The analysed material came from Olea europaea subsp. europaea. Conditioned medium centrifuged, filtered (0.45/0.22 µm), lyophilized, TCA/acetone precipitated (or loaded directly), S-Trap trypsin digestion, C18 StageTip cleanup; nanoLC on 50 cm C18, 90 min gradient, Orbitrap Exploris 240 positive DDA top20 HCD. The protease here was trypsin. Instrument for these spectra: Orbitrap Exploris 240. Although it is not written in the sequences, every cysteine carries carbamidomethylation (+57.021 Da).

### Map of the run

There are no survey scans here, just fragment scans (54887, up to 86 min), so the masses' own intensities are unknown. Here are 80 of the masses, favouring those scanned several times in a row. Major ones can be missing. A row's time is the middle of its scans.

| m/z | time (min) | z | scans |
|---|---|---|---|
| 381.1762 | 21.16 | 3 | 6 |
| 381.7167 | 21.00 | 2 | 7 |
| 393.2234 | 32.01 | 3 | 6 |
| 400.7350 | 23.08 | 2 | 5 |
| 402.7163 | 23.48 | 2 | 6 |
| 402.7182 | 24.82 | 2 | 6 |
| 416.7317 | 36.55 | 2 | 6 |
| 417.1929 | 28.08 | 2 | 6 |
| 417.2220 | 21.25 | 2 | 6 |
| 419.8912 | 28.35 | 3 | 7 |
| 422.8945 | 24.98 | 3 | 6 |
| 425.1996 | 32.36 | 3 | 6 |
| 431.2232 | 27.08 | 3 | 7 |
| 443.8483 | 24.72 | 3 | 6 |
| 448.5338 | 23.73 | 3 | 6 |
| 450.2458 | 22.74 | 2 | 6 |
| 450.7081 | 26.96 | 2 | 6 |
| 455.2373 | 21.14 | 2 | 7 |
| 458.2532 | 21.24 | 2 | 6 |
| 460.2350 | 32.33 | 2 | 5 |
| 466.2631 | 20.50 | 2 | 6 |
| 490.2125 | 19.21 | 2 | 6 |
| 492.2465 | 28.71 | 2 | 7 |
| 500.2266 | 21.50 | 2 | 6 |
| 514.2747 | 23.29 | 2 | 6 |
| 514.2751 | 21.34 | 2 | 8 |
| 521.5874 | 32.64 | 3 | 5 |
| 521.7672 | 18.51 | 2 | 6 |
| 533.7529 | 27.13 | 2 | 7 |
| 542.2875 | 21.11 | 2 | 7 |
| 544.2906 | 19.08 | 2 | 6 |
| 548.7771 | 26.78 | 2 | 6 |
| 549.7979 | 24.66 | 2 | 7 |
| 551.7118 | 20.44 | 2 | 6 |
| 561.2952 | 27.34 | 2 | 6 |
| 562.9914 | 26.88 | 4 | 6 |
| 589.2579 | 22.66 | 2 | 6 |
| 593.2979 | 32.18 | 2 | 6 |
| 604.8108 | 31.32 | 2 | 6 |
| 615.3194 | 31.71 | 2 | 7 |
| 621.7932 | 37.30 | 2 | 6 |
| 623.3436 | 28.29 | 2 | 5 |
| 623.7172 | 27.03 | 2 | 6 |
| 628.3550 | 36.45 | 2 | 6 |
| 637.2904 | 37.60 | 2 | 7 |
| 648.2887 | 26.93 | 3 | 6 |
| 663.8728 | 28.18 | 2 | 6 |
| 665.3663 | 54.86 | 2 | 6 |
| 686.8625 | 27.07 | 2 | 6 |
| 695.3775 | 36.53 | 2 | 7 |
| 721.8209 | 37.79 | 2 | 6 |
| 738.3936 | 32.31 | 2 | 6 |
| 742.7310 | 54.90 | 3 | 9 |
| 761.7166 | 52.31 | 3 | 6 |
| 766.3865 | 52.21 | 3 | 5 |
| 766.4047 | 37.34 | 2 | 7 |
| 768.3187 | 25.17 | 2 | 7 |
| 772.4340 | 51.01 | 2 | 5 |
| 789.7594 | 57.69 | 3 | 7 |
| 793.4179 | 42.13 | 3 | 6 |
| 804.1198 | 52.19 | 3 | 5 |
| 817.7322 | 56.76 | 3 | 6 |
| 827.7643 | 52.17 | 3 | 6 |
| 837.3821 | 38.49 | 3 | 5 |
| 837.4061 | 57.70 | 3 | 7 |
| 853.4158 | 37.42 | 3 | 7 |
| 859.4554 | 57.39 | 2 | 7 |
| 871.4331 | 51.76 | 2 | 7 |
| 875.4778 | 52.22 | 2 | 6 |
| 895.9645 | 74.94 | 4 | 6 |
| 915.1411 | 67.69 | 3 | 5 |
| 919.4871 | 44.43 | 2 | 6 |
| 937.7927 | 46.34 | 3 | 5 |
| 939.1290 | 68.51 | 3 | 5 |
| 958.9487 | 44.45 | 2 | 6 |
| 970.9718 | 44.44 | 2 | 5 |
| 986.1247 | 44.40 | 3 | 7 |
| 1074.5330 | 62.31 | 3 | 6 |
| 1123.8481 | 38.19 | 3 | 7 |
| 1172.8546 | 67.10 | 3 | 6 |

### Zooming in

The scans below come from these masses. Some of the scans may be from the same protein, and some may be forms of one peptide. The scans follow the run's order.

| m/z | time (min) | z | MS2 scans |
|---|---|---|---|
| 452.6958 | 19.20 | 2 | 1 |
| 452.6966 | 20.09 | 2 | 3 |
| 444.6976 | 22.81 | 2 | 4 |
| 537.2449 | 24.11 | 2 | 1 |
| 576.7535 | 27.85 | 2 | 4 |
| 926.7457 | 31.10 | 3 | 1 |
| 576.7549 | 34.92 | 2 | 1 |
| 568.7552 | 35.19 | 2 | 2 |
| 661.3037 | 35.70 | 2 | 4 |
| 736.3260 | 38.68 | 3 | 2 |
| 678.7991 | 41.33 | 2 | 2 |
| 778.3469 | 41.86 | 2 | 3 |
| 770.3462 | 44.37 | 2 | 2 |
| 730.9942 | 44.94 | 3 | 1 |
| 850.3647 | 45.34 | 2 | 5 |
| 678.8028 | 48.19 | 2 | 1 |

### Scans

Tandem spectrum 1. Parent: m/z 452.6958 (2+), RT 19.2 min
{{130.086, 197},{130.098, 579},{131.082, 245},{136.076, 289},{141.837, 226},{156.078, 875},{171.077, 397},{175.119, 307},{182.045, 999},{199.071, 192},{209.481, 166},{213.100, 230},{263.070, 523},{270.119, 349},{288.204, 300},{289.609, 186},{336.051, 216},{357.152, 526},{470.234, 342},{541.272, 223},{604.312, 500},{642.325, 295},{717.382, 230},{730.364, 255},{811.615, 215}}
Fragment ions:
- y1 +H, 156.078
- y2 +G, 213.100
- y3 +G, 270.119
- y4 +S, 357.152
- y5 +L, 470.234
- y6 +A, 541.272
- y7 +T, 642.325
- b2 +DM[Oxidation], 263.070
- b2-CH4SO, 199.071
Candidate peptides: {"DM[Oxidation]TALSGGH": "almost certain"}
Protein: Peroxidase (OLEA9_A000398, A0A8S0QYF1)

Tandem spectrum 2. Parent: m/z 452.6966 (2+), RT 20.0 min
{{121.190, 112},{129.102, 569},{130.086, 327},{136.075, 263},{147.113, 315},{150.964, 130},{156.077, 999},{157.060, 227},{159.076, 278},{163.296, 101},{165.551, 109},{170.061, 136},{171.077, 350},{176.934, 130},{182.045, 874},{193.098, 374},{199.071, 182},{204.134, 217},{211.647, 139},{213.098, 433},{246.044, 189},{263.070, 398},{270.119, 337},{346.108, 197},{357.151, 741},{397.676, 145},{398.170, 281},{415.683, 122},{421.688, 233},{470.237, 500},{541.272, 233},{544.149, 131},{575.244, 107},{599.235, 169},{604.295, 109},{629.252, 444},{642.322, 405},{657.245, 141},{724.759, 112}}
The same precursor as scan 1. Shared peaks include scan 1's b2, y1, y2, y3, y4, y5, y6 and y7.
Fragment ions:
- y1 +H, 156.077
- y2 +G, 213.098
- y3 +G, 270.119
- y4 +S, 357.151
- y5 +L, 470.237
- y6 +A, 541.272
- y7 +T, 642.322
- b2 +DM[Oxidation], 263.070
- b2-CH4SO, 199.071
- b3-H2O, 346.108
Candidate peptides: {"DM[Oxidation]TALSGGH": "almost certain"}
Protein: Peroxidase (OLEA9_A000398, A0A8S0QYF1)

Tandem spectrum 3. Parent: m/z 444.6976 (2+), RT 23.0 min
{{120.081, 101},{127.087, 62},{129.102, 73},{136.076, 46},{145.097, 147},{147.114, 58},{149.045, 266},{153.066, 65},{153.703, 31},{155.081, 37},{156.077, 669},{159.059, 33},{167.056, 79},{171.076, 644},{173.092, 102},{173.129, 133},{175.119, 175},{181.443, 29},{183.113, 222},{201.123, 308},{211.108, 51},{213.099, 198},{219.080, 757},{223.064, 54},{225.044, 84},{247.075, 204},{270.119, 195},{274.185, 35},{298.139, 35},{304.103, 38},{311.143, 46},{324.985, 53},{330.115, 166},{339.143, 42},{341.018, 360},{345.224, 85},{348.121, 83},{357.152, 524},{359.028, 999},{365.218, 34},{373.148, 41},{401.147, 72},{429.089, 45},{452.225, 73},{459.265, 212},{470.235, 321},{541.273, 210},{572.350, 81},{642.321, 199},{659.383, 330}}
Compared with scan 1, the neutral mass is about 16.00 Da lighter. Recurring here: scan 1's y1, y2, y3, y4, y5, y6 and y7. Shifted by that mass: that scan's b2 to 247.075.
Fragment ions:
- y1 +H, 156.077
- y2 +G, 213.099
- y3 +G, 270.119
- y4 +S, 357.152
- y5 +L, 470.235
- y6 +A, 541.273
- y7 +T, 642.321
- b2 +DM, 247.075
- b3 +T, 348.121
- y4-H2O, 339.143
- y5-H2O, 452.225
- b3-H2O, 330.115
- b4-H2O, 401.147
- a2, 219.080
- internal TA-CO, 145.097
- internal TA-H2O, 155.081
- internal TA, 173.092
- internal LS-CO, 173.129
- internal LS-H2O, 183.113
- internal LS, 201.123
Candidate peptides: {"DMTALSGGH": "almost certain"}
Protein: Peroxidase (OLEA9_A000398, A0A8S0QYF1)

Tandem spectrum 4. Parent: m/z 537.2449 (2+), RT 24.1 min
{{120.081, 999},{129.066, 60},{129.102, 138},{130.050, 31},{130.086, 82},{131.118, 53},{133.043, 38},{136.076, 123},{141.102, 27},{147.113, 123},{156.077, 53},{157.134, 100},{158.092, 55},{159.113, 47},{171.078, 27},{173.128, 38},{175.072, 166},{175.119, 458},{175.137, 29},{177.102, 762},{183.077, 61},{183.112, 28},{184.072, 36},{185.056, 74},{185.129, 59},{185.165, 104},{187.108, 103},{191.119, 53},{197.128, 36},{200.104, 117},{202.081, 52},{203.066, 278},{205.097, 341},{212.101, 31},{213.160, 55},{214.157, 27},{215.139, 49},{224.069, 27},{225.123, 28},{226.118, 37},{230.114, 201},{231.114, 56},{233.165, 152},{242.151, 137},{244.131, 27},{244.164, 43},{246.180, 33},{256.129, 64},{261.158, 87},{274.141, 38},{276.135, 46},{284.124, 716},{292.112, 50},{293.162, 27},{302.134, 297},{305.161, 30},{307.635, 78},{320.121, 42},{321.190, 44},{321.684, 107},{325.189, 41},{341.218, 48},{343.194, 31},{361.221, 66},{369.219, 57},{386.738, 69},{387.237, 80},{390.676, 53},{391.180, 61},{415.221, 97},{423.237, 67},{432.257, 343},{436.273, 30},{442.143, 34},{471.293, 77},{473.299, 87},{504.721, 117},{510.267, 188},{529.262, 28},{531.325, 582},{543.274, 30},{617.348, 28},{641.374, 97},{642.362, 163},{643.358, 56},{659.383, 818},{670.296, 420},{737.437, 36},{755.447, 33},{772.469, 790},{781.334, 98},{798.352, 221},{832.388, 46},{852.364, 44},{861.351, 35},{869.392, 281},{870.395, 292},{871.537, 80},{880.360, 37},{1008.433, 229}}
Fragment ions:
- y1 +R, 175.119
- y3 +TF, 423.237
- y4 +S, 510.267
- y5 +C, 670.296
- y6 +Q, 798.352
- y7 +A, 869.392
- b2 +GF, 205.097
- b3 +A, 276.135
- y1-NH3, 158.092
- y2-NH3, 305.161
- y6-NH3, 781.334
- y6-H2O(2+), 390.676
- y7-NH3, 852.364
- a2, 177.102
- Imm-F, 120.081
- Imm-C(cam), 133.043
- y7 isotope, 870.395
Candidate peptides: {"GFAQCSTFR": "almost certain"}
Protein: Peroxidase (OLEA9_A000398, A0A8S0QYF1)

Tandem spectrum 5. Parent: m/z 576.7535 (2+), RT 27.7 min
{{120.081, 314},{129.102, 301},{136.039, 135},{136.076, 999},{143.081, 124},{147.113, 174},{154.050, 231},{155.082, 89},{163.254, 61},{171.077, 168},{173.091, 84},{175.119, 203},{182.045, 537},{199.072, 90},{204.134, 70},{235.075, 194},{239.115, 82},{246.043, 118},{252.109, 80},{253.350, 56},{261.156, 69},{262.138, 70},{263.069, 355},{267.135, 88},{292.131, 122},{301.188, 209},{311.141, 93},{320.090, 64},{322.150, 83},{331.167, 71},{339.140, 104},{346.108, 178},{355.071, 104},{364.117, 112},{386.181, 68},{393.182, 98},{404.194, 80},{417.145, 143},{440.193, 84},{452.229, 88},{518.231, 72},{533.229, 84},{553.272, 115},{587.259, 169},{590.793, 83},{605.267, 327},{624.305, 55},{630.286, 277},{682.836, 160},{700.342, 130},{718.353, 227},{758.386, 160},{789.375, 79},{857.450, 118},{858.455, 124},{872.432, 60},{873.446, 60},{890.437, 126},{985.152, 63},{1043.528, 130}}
Compared with scan 2, this peptide measures about 248.11 Da heavier. Shared peaks include scan 2's b2. Shifted by that mass: that scan's y1 to 404.194 (y3 here), y3 to 518.231 (y5 here), y4 to 605.267 (y6 here), y5 to 718.353 (y7 here), y7 to 890.437 (y9 here).
Fragment ions:
- y2 +TF, 267.135
- y3 +H, 404.194
- y5 +GG, 518.231
- y6 +S, 605.267
- y7 +L, 718.353
- y9 +TA, 890.437
- b2 +DM[Oxidation], 263.069
- b3 +T, 364.117
- y3-H2O, 386.181
- y6-H2O, 587.259
- y7-H2O, 700.342
- y9-H2O, 872.432
- b2-CH4SO, 199.072
- b3-H2O, 346.108
- b4-H2O, 417.145
- a2, 235.075
- internal GGH, 252.109
- internal SGGH, 339.140
- Imm-F, 120.081
Candidate peptides: {"DM[Oxidation]TALSGGHTF": "almost certain"}
Protein: Peroxidase (OLEA9_A000398, A0A8S0QYF1)

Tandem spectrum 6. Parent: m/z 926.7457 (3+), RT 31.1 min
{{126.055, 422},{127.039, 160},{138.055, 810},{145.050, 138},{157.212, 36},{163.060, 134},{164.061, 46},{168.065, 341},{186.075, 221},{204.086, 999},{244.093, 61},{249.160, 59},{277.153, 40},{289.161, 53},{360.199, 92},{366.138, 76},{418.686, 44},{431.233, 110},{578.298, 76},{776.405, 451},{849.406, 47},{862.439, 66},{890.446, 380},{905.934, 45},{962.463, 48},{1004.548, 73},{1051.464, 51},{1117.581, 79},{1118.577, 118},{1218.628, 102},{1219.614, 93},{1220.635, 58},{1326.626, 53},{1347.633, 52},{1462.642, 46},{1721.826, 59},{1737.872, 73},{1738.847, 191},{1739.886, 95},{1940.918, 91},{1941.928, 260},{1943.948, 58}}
Fragment ions:
- y2 +NR, 289.161
- y3 +A, 360.199
- y4 +A, 431.233
- y5 +F, 578.298
- y7 +PT, 776.405
- y8 +N, 890.446
- y10 +NI, 1117.581
- y11 +T, 1218.628
- b2 +IY, 277.153
- b8, 962.463
- a2, 249.160
- HexNAc fragment, 138.055
- HexNAc-2H2O, 168.065
- HexNAc-H2O, 186.075
- HexNAc, 204.086
- HexHexNAc, 366.138
- Y0, 1737.872
- Y1, 1940.918
- internal NE, 244.093
Candidate peptides: {"IYNETNINPTFAANR, glycosylated (about 1038 Da of glycan, composition uncertain), taking the precursor as the M+2 isotope peak": "highly likely"}
Protein: Peroxidase (OLEA9_A000398, A0A8S0QYF1)

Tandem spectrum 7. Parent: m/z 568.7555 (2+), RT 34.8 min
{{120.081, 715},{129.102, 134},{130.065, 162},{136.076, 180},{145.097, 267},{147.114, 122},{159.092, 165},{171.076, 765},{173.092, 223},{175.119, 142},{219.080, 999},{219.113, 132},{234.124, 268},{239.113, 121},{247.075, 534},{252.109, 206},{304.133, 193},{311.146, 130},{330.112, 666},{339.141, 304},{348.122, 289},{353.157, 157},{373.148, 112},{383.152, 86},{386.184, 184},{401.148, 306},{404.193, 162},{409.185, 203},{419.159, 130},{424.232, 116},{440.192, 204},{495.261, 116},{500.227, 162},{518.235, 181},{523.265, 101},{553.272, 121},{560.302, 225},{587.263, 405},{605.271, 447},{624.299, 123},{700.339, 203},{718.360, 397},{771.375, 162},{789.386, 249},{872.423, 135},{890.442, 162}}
Against scan 5, the neutral mass is about 16.00 Da lighter. Recurring here: that scan's y3, y5, y6, y7 and y9. Shifted by that mass: scan 5's b2 to 247.075, b3 to 348.122.
Fragment ions:
- y3 +HTF, 404.193
- y5 +GG, 518.235
- y6 +S, 605.271
- y7 +L, 718.360
- y8 +A, 789.386
- y9 +T, 890.442
- b2 +DM, 247.075
- b3 +T, 348.122
- b4 +A, 419.159
- y3-H2O, 386.184
- y5-H2O, 500.227
- y6-H2O, 587.263
- y7-H2O, 700.339
- y8-H2O, 771.375
- y9-H2O, 872.423
- b3-H2O, 330.112
- b4-H2O, 401.148
- a2, 219.080
- internal TA-CO, 145.097
- internal TA, 173.092
- internal HT, 239.113
- internal GGH, 252.109
- internal MTA, 304.133
- internal SGGH, 339.141
- internal GGHT, 353.157
- Imm-F, 120.081
Candidate peptides: {"DMTALSGGHTF": "almost certain"}
Protein: Peroxidase (OLEA9_A000398, A0A8S0QYF1)

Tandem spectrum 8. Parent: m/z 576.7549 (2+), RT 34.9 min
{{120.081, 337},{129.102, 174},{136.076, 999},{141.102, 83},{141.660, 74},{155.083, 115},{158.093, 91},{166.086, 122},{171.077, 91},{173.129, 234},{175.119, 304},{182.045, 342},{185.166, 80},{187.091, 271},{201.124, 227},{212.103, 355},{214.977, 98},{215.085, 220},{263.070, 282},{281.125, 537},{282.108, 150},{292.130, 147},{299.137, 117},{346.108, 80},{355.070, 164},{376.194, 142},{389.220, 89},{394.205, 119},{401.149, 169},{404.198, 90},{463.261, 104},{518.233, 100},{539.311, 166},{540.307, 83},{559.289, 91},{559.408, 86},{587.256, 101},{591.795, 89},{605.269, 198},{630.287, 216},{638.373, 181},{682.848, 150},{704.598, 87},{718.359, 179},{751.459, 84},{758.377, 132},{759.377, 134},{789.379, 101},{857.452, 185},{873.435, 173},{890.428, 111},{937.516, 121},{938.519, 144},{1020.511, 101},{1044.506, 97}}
Same precursor as scan 5, but 7 min later. Shared peaks include scan 5's b2, y3, y5, y6, y7 and y9.
Fragment ions:
- y1 +F, 166.086
- y3 +HT, 404.198
- y5 +GG, 518.233
- y6 +S, 605.269
- y7 +L, 718.359
- y8 +A, 789.379
- y9 +T, 890.428
- b2 +DM[Oxidation], 263.070
- y6-H2O, 587.256
- b3-H2O, 346.108
- Imm-F, 120.081
Candidate peptides: {"DM[Oxidation]TALSGGHTF": "almost certain"}
Protein: Peroxidase (OLEA9_A000398, A0A8S0QYF1)

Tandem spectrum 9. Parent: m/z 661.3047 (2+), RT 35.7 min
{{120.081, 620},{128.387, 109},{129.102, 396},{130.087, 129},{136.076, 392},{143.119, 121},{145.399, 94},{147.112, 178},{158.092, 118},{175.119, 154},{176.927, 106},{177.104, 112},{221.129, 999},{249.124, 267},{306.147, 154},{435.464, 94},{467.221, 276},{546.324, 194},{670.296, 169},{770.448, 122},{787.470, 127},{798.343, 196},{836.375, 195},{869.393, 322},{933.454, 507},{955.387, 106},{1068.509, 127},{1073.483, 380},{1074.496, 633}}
Compared with scan 4, the neutral mass is about 248.12 Da heavier. The peaks in common include scan 4's y1, y5 and y7.
Fragment ions:
- y1 +R, 175.119
- y5, 670.296
- y7 +AQ, 869.393
- y9 +GF, 1073.483
- b2 +TF, 249.124
- b3 +G, 306.147
- y1-NH3, 158.092
- a2, 221.129
- Imm-F, 120.081
Candidate peptides: {"TFGFAQCSTFR": "almost certain"}
Protein: Peroxidase (OLEA9_A000398, A0A8S0QYF1)

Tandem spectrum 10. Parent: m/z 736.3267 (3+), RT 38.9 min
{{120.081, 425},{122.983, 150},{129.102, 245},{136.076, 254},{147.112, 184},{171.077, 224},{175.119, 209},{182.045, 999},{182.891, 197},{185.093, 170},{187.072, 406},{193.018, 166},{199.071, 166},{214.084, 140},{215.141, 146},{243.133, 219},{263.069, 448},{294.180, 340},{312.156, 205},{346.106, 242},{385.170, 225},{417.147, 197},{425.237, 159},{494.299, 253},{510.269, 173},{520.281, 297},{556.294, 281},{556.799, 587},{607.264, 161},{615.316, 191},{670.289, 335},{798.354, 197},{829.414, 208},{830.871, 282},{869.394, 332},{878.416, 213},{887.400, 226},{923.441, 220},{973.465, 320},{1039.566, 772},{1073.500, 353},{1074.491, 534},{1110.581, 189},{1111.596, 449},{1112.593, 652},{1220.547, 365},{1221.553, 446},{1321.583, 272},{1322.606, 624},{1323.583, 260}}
Relative to scan 9, this peptide measures about 885.36 Da heavier. The peaks in common include scan 9's y1, y5, y7 and y9.
Fragment ions:
- y1 +R, 175.119
- y4 +STF, 510.269
- y5 +C, 670.289
- y6 +Q, 798.354
- y7 +A, 869.394
- y9 +GF, 1073.500
- y10 +F, 1220.547
- y11 +T, 1321.583
- b2 +DM[Oxidation], 263.069
- y16-NH3(2+), 878.416
- b2-CH4SO, 199.071
- b3-H2O, 346.106
- b4-H2O, 417.147
- Imm-F, 120.081
- y10 isotope, 1221.553
Candidate peptides: {"DM[Oxidation]TALSGGHTFGFAQCSTFR": "highly likely"}
Protein: Peroxidase (OLEA9_A000398, A0A8S0QYF1)

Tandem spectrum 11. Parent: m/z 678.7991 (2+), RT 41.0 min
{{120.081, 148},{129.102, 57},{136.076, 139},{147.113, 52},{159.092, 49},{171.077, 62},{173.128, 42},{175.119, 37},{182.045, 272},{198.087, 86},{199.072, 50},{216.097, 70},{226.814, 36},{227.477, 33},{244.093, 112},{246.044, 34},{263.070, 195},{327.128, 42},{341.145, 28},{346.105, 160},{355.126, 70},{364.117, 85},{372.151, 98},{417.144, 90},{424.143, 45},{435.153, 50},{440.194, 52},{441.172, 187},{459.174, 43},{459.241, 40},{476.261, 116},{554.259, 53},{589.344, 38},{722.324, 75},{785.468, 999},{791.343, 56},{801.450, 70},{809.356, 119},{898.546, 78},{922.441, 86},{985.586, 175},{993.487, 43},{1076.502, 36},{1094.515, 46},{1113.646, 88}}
Compared with scan 8, this peptide measures about 204.09 Da heavier. Shared peaks include that scan's b2. Shifted by that mass: scan 8's y5 to 722.324 (y7 here), y6 to 809.356 (y8 here), y7 to 922.441 (y9 here), y9 to 1094.515 (y11 here).
Fragment ions:
- y7, 722.324
- y8 +S, 809.356
- y9 +L, 922.441
- y11 +TA, 1094.515
- b2 +DM[Oxidation], 263.070
- b3 +T, 364.117
- b4 +A, 435.153
- y8-H2O, 791.343
- b2-CH4SO, 199.072
- b3-H2O, 346.105
- b4-H2O, 417.144
- Imm-F, 120.081
Candidate peptides: {"DM[Oxidation]TALSGGHTFGF": "highly likely"}
Protein: Peroxidase (OLEA9_A000398, A0A8S0QYF1)

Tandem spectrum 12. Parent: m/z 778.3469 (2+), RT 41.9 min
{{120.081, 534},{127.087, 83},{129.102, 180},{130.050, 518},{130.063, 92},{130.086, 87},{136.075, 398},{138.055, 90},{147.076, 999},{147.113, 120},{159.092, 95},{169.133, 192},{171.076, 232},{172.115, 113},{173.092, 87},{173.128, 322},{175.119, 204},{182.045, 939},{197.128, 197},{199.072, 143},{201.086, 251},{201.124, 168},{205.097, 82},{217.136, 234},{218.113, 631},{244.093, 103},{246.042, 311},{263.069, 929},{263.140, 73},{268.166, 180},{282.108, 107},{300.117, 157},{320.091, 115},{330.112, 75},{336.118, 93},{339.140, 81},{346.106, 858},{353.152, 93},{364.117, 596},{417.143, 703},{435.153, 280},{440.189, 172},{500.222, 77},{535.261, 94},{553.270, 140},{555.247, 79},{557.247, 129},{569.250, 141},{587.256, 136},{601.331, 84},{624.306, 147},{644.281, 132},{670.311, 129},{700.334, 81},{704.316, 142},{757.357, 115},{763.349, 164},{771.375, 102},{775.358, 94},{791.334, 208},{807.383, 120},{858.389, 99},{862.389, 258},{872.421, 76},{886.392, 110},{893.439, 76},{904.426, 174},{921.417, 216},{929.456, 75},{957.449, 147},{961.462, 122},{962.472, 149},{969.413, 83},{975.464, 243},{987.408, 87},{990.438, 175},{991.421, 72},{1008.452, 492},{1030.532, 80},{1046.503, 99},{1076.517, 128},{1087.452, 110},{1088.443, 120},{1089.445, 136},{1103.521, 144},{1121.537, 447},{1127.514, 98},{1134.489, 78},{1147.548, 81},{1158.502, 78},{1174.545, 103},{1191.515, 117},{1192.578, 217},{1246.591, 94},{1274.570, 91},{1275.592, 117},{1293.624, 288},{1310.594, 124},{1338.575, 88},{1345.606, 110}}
Against scan 11, the neutral mass is about 199.10 Da heavier. Recurring here: scan 11's b2, b3 and b4. Moved by the same mass: scan 11's y7 to 921.417 (y9 here), y8 to 1008.452 (y10 here), y9 to 1121.537 (y11 here), y11 to 1293.624 (y13 here).
Fragment ions:
- y1 +Q, 147.076
- y2 +A, 218.113
- y6, 670.311
- y7 +H, 807.383
- y9 +GG, 921.417
- y10 +S, 1008.452
- y11 +L, 1121.537
- y12 +A, 1192.578
- y13 +T, 1293.624
- b2 +DM[Oxidation], 263.069
- b3 +T, 364.117
- b4 +A, 435.153
- b10, 987.408
- b11 +F, 1134.489
- b12 +G, 1191.515
- b13 +F, 1338.575
- y1-NH3, 130.050
- y2-NH3, 201.086
- y10-H2O, 990.438
- y10-NH3, 991.421
- y11-H2O, 1103.521
- b2-CH4SO, 199.072
- b3-CH4SO, 300.117
- b3-H2O, 346.106
- b4-H2O, 417.143
- b10-H2O, 969.413
- b12-CH4SO, 1127.514
- b12-H2O(2+), 587.256
- a3, 336.118
- internal TA, 173.092
- internal LS-CO, 173.128
- internal LS, 201.124
- internal FG, 205.097
- internal SGGH, 339.140
- Imm-F, 120.081
Candidate peptides: {"DM[Oxidation]TALSGGHTFGFAQ": "almost certain"}
Protein: Peroxidase (OLEA9_A000398, A0A8S0QYF1)

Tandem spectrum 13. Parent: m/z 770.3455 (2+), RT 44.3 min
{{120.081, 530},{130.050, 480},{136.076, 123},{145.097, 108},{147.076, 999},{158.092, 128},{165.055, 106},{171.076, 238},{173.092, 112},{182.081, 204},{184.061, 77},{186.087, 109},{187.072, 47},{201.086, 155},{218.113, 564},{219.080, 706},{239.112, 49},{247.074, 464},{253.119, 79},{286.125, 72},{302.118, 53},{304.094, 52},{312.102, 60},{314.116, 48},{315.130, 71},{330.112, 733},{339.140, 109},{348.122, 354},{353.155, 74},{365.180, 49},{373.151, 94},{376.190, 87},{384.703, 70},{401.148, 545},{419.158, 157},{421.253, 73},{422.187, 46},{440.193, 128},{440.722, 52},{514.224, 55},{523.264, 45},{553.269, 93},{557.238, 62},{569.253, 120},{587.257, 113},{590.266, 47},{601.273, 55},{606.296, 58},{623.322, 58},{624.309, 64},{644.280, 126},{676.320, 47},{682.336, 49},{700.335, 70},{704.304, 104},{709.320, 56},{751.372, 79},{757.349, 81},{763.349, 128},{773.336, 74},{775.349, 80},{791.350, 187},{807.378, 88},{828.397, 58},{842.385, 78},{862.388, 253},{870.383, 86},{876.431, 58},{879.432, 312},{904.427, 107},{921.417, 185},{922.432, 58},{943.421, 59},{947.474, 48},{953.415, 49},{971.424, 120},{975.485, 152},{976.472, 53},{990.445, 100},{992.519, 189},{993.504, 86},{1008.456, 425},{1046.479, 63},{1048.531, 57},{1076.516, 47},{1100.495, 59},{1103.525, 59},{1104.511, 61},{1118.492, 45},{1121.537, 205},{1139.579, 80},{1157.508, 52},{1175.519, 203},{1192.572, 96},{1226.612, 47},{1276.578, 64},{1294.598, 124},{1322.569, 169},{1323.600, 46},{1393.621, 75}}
Compared with scan 12, the neutral mass is about 16.00 Da lighter. Recurring here: that scan's y1, y2, y7, y9, y10, y11 and y12. Shifted by that mass: that scan's b3 to 348.122, b4 to 419.158, b10 to 971.424, b11 to 1118.492, b12 to 1175.519.
Fragment ions:
- y1 +Q, 147.076
- y2 +A, 218.113
- y3 +F, 365.180
- y7, 807.378
- y9 +GG, 921.417
- y10 +S, 1008.456
- y11 +L, 1121.537
- y12 +A, 1192.572
- b2 +DM, 247.074
- b3 +T, 348.122
- b4 +A, 419.158
- b9, 870.383
- b10 +T, 971.424
- b11 +F, 1118.492
- b12 +G, 1175.519
- b14 +FA, 1393.621
- y1-NH3, 130.050
- y2-NH3, 201.086
- y10-H2O, 990.445
- y11-H2O, 1103.525
- y11-NH3, 1104.511
- b3-H2O, 330.112
- b4-H2O, 401.148
- b10-H2O, 953.415
- b12-H2O, 1157.508
- a2, 219.080
- a9, 842.385
- internal TA-CO, 145.097
- internal TA, 173.092
- internal HT, 239.112
- internal SGGH, 339.140
- internal GGHT, 353.155
- Imm-F, 120.081
Candidate peptides: {"DMTALSGGHTFGFAQ": "almost certain"}
Protein: Peroxidase (OLEA9_A000398, A0A8S0QYF1)

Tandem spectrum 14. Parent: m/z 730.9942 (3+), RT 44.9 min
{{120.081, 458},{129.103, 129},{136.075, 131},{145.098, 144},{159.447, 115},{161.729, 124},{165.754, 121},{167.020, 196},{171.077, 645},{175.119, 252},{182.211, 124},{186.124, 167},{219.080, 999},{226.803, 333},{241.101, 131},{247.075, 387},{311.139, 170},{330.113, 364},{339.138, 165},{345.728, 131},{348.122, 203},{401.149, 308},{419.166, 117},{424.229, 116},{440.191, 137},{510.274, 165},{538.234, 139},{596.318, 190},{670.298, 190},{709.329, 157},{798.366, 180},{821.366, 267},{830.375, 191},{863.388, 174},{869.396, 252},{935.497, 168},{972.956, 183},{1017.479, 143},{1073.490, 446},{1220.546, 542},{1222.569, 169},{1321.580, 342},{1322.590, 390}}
Compared with scan 10, the neutral mass is about 16.00 Da lighter. Shared peaks include scan 10's y1, y4, y5, y6, y7, y9, y10 and y11. Moved by the same mass: that scan's b2 to 247.075.
Fragment ions:
- y1 +R, 175.119
- y4 +STF, 510.274
- y5 +C, 670.298
- y6 +Q, 798.366
- y7 +A, 869.396
- y9 +GF, 1073.490
- y10 +F, 1220.546
- y11 +T, 1321.580
- y15(2+), 830.375
- y18(2+) +TAL, 972.956
- b2 +DM, 247.075
- b3 +T, 348.122
- b4 +A, 419.166
- b13, 1322.590
- y15-H2O(2+), 821.366
- b3-H2O, 330.113
- b4-H2O, 401.149
- a2, 219.080
- Imm-F, 120.081
Candidate peptides: {"DMTALSGGHTFGFAQCSTFR": "almost certain"}
Protein: Peroxidase (OLEA9_A000398, A0A8S0QYF1)

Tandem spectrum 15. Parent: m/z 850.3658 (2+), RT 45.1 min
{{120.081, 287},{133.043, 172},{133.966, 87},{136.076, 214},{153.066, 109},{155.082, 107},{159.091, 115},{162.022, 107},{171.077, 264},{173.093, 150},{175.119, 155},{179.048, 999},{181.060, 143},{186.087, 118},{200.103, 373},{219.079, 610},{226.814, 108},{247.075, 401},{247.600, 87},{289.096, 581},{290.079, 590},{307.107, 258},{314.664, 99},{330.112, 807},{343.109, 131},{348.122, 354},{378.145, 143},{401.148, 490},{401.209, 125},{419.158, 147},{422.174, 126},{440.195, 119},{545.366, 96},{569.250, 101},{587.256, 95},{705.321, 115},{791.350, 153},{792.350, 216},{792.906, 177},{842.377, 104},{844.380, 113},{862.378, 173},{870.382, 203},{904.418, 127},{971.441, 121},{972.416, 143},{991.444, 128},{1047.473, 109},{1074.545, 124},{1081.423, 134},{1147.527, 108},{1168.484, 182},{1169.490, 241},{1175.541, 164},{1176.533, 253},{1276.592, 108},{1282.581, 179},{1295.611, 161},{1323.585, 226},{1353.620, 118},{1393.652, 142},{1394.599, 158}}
Against scan 13, this peptide measures about 160.04 Da heavier. Shared peaks include that scan's b2, b3, b4 and b9. Moved by the same mass: scan 13's y2 to 378.145 (y3 here), y10 to 1168.484 (y11 here).
Fragment ions:
- y1 +C, 179.048
- y2 +Q, 307.107
- y3 +A, 378.145
- y11, 1168.484
- b2 +DM, 247.075
- b3 +T, 348.122
- b4 +A, 419.158
- b9, 870.382
- y2-H2O, 289.096
- y2-NH3, 290.079
- b3-H2O, 330.112
- b4-H2O, 401.148
- a2, 219.079
- a9, 842.377
- internal TA-H2O, 155.082
- internal TA, 173.093
- internal AQ, 200.103
- Imm-F, 120.081
- Imm-C(cam), 133.043
- y11 isotope, 1169.490
Candidate peptides: {"DMTALSGGHTFGFAQC": "almost certain"}
Protein: Peroxidase (OLEA9_A000398, A0A8S0QYF1)

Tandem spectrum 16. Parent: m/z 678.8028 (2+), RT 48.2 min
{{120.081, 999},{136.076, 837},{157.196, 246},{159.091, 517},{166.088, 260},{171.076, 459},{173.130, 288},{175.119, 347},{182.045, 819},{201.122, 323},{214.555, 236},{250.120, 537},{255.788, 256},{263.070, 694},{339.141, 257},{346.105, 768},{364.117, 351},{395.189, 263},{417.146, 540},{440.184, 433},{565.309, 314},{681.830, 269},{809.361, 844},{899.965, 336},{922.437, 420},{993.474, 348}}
The same precursor as scan 11, but 7 min later. Shared peaks include scan 11's b2, b3, y8 and y9.
Fragment ions:
- y1 +F, 166.088
- y8, 809.361
- y9 +L, 922.437
- y10 +A, 993.474
- b2 +DM[Oxidation], 263.070
- b3 +T, 364.117
- b3-H2O, 346.105
- b4-H2O, 417.146
- internal LS-CO, 173.130
- internal LS, 201.122
- internal SGGH, 339.141
- Imm-F, 120.081
Candidate peptides: {"DM[Oxidation]TALSGGHTFGF": "highly likely"}
Protein: Peroxidase (OLEA9_A000398, A0A8S0QYF1)

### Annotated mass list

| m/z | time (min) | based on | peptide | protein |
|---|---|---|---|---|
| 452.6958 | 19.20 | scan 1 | DM[Oxidation]TALSGGH | Peroxidase (A0A8S0QYF1) |
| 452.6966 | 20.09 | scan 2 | DM[Oxidation]TALSGGH | Peroxidase (A0A8S0QYF1) |
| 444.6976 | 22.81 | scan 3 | DMTALSGGH | Peroxidase (A0A8S0QYF1) |
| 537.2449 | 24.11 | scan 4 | GFAQCSTFR | Peroxidase (A0A8S0QYF1) |
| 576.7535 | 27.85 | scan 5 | DM[Oxidation]TALSGGHTF | Peroxidase (A0A8S0QYF1) |
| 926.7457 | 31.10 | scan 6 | IYNETNINPTFAANR carrying about 1038 Da of N-glycan of unsettled composition, taking the precursor as the M+2 isotope peak | Peroxidase (A0A8S0QYF1) |
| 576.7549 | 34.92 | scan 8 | DM[Oxidation]TALSGGHTF | Peroxidase (A0A8S0QYF1) |
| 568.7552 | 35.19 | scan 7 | DMTALSGGHTF | Peroxidase (A0A8S0QYF1) |
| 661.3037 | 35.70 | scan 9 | TFGFAQCSTFR | Peroxidase (A0A8S0QYF1) |
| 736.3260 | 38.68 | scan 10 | DM[Oxidation]TALSGGHTFGFAQCSTFR | Peroxidase (A0A8S0QYF1) |
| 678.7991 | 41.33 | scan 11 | DM[Oxidation]TALSGGHTFGF | Peroxidase (A0A8S0QYF1) |
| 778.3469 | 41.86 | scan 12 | DM[Oxidation]TALSGGHTFGFAQ | Peroxidase (A0A8S0QYF1) |
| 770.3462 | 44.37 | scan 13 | DMTALSGGHTFGFAQ | Peroxidase (A0A8S0QYF1) |
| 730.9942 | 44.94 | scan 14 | DMTALSGGHTFGFAQCSTFR | Peroxidase (A0A8S0QYF1) |
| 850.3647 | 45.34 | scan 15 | DMTALSGGHTFGFAQC | Peroxidase (A0A8S0QYF1) |
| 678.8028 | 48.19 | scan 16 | DM[Oxidation]TALSGGHTFGF | Peroxidase (A0A8S0QYF1) |

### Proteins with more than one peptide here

- Scans 1, 2, 3, 4, 5, 6, 7, 8, 9, 10, 11, 12, 13, 14, 15 and 16: 9 peptides of Peroxidase (OLEA9_A000398, A0A8S0QYF1). These scans cover residues 184-203 and 206-220 of its 317 residues.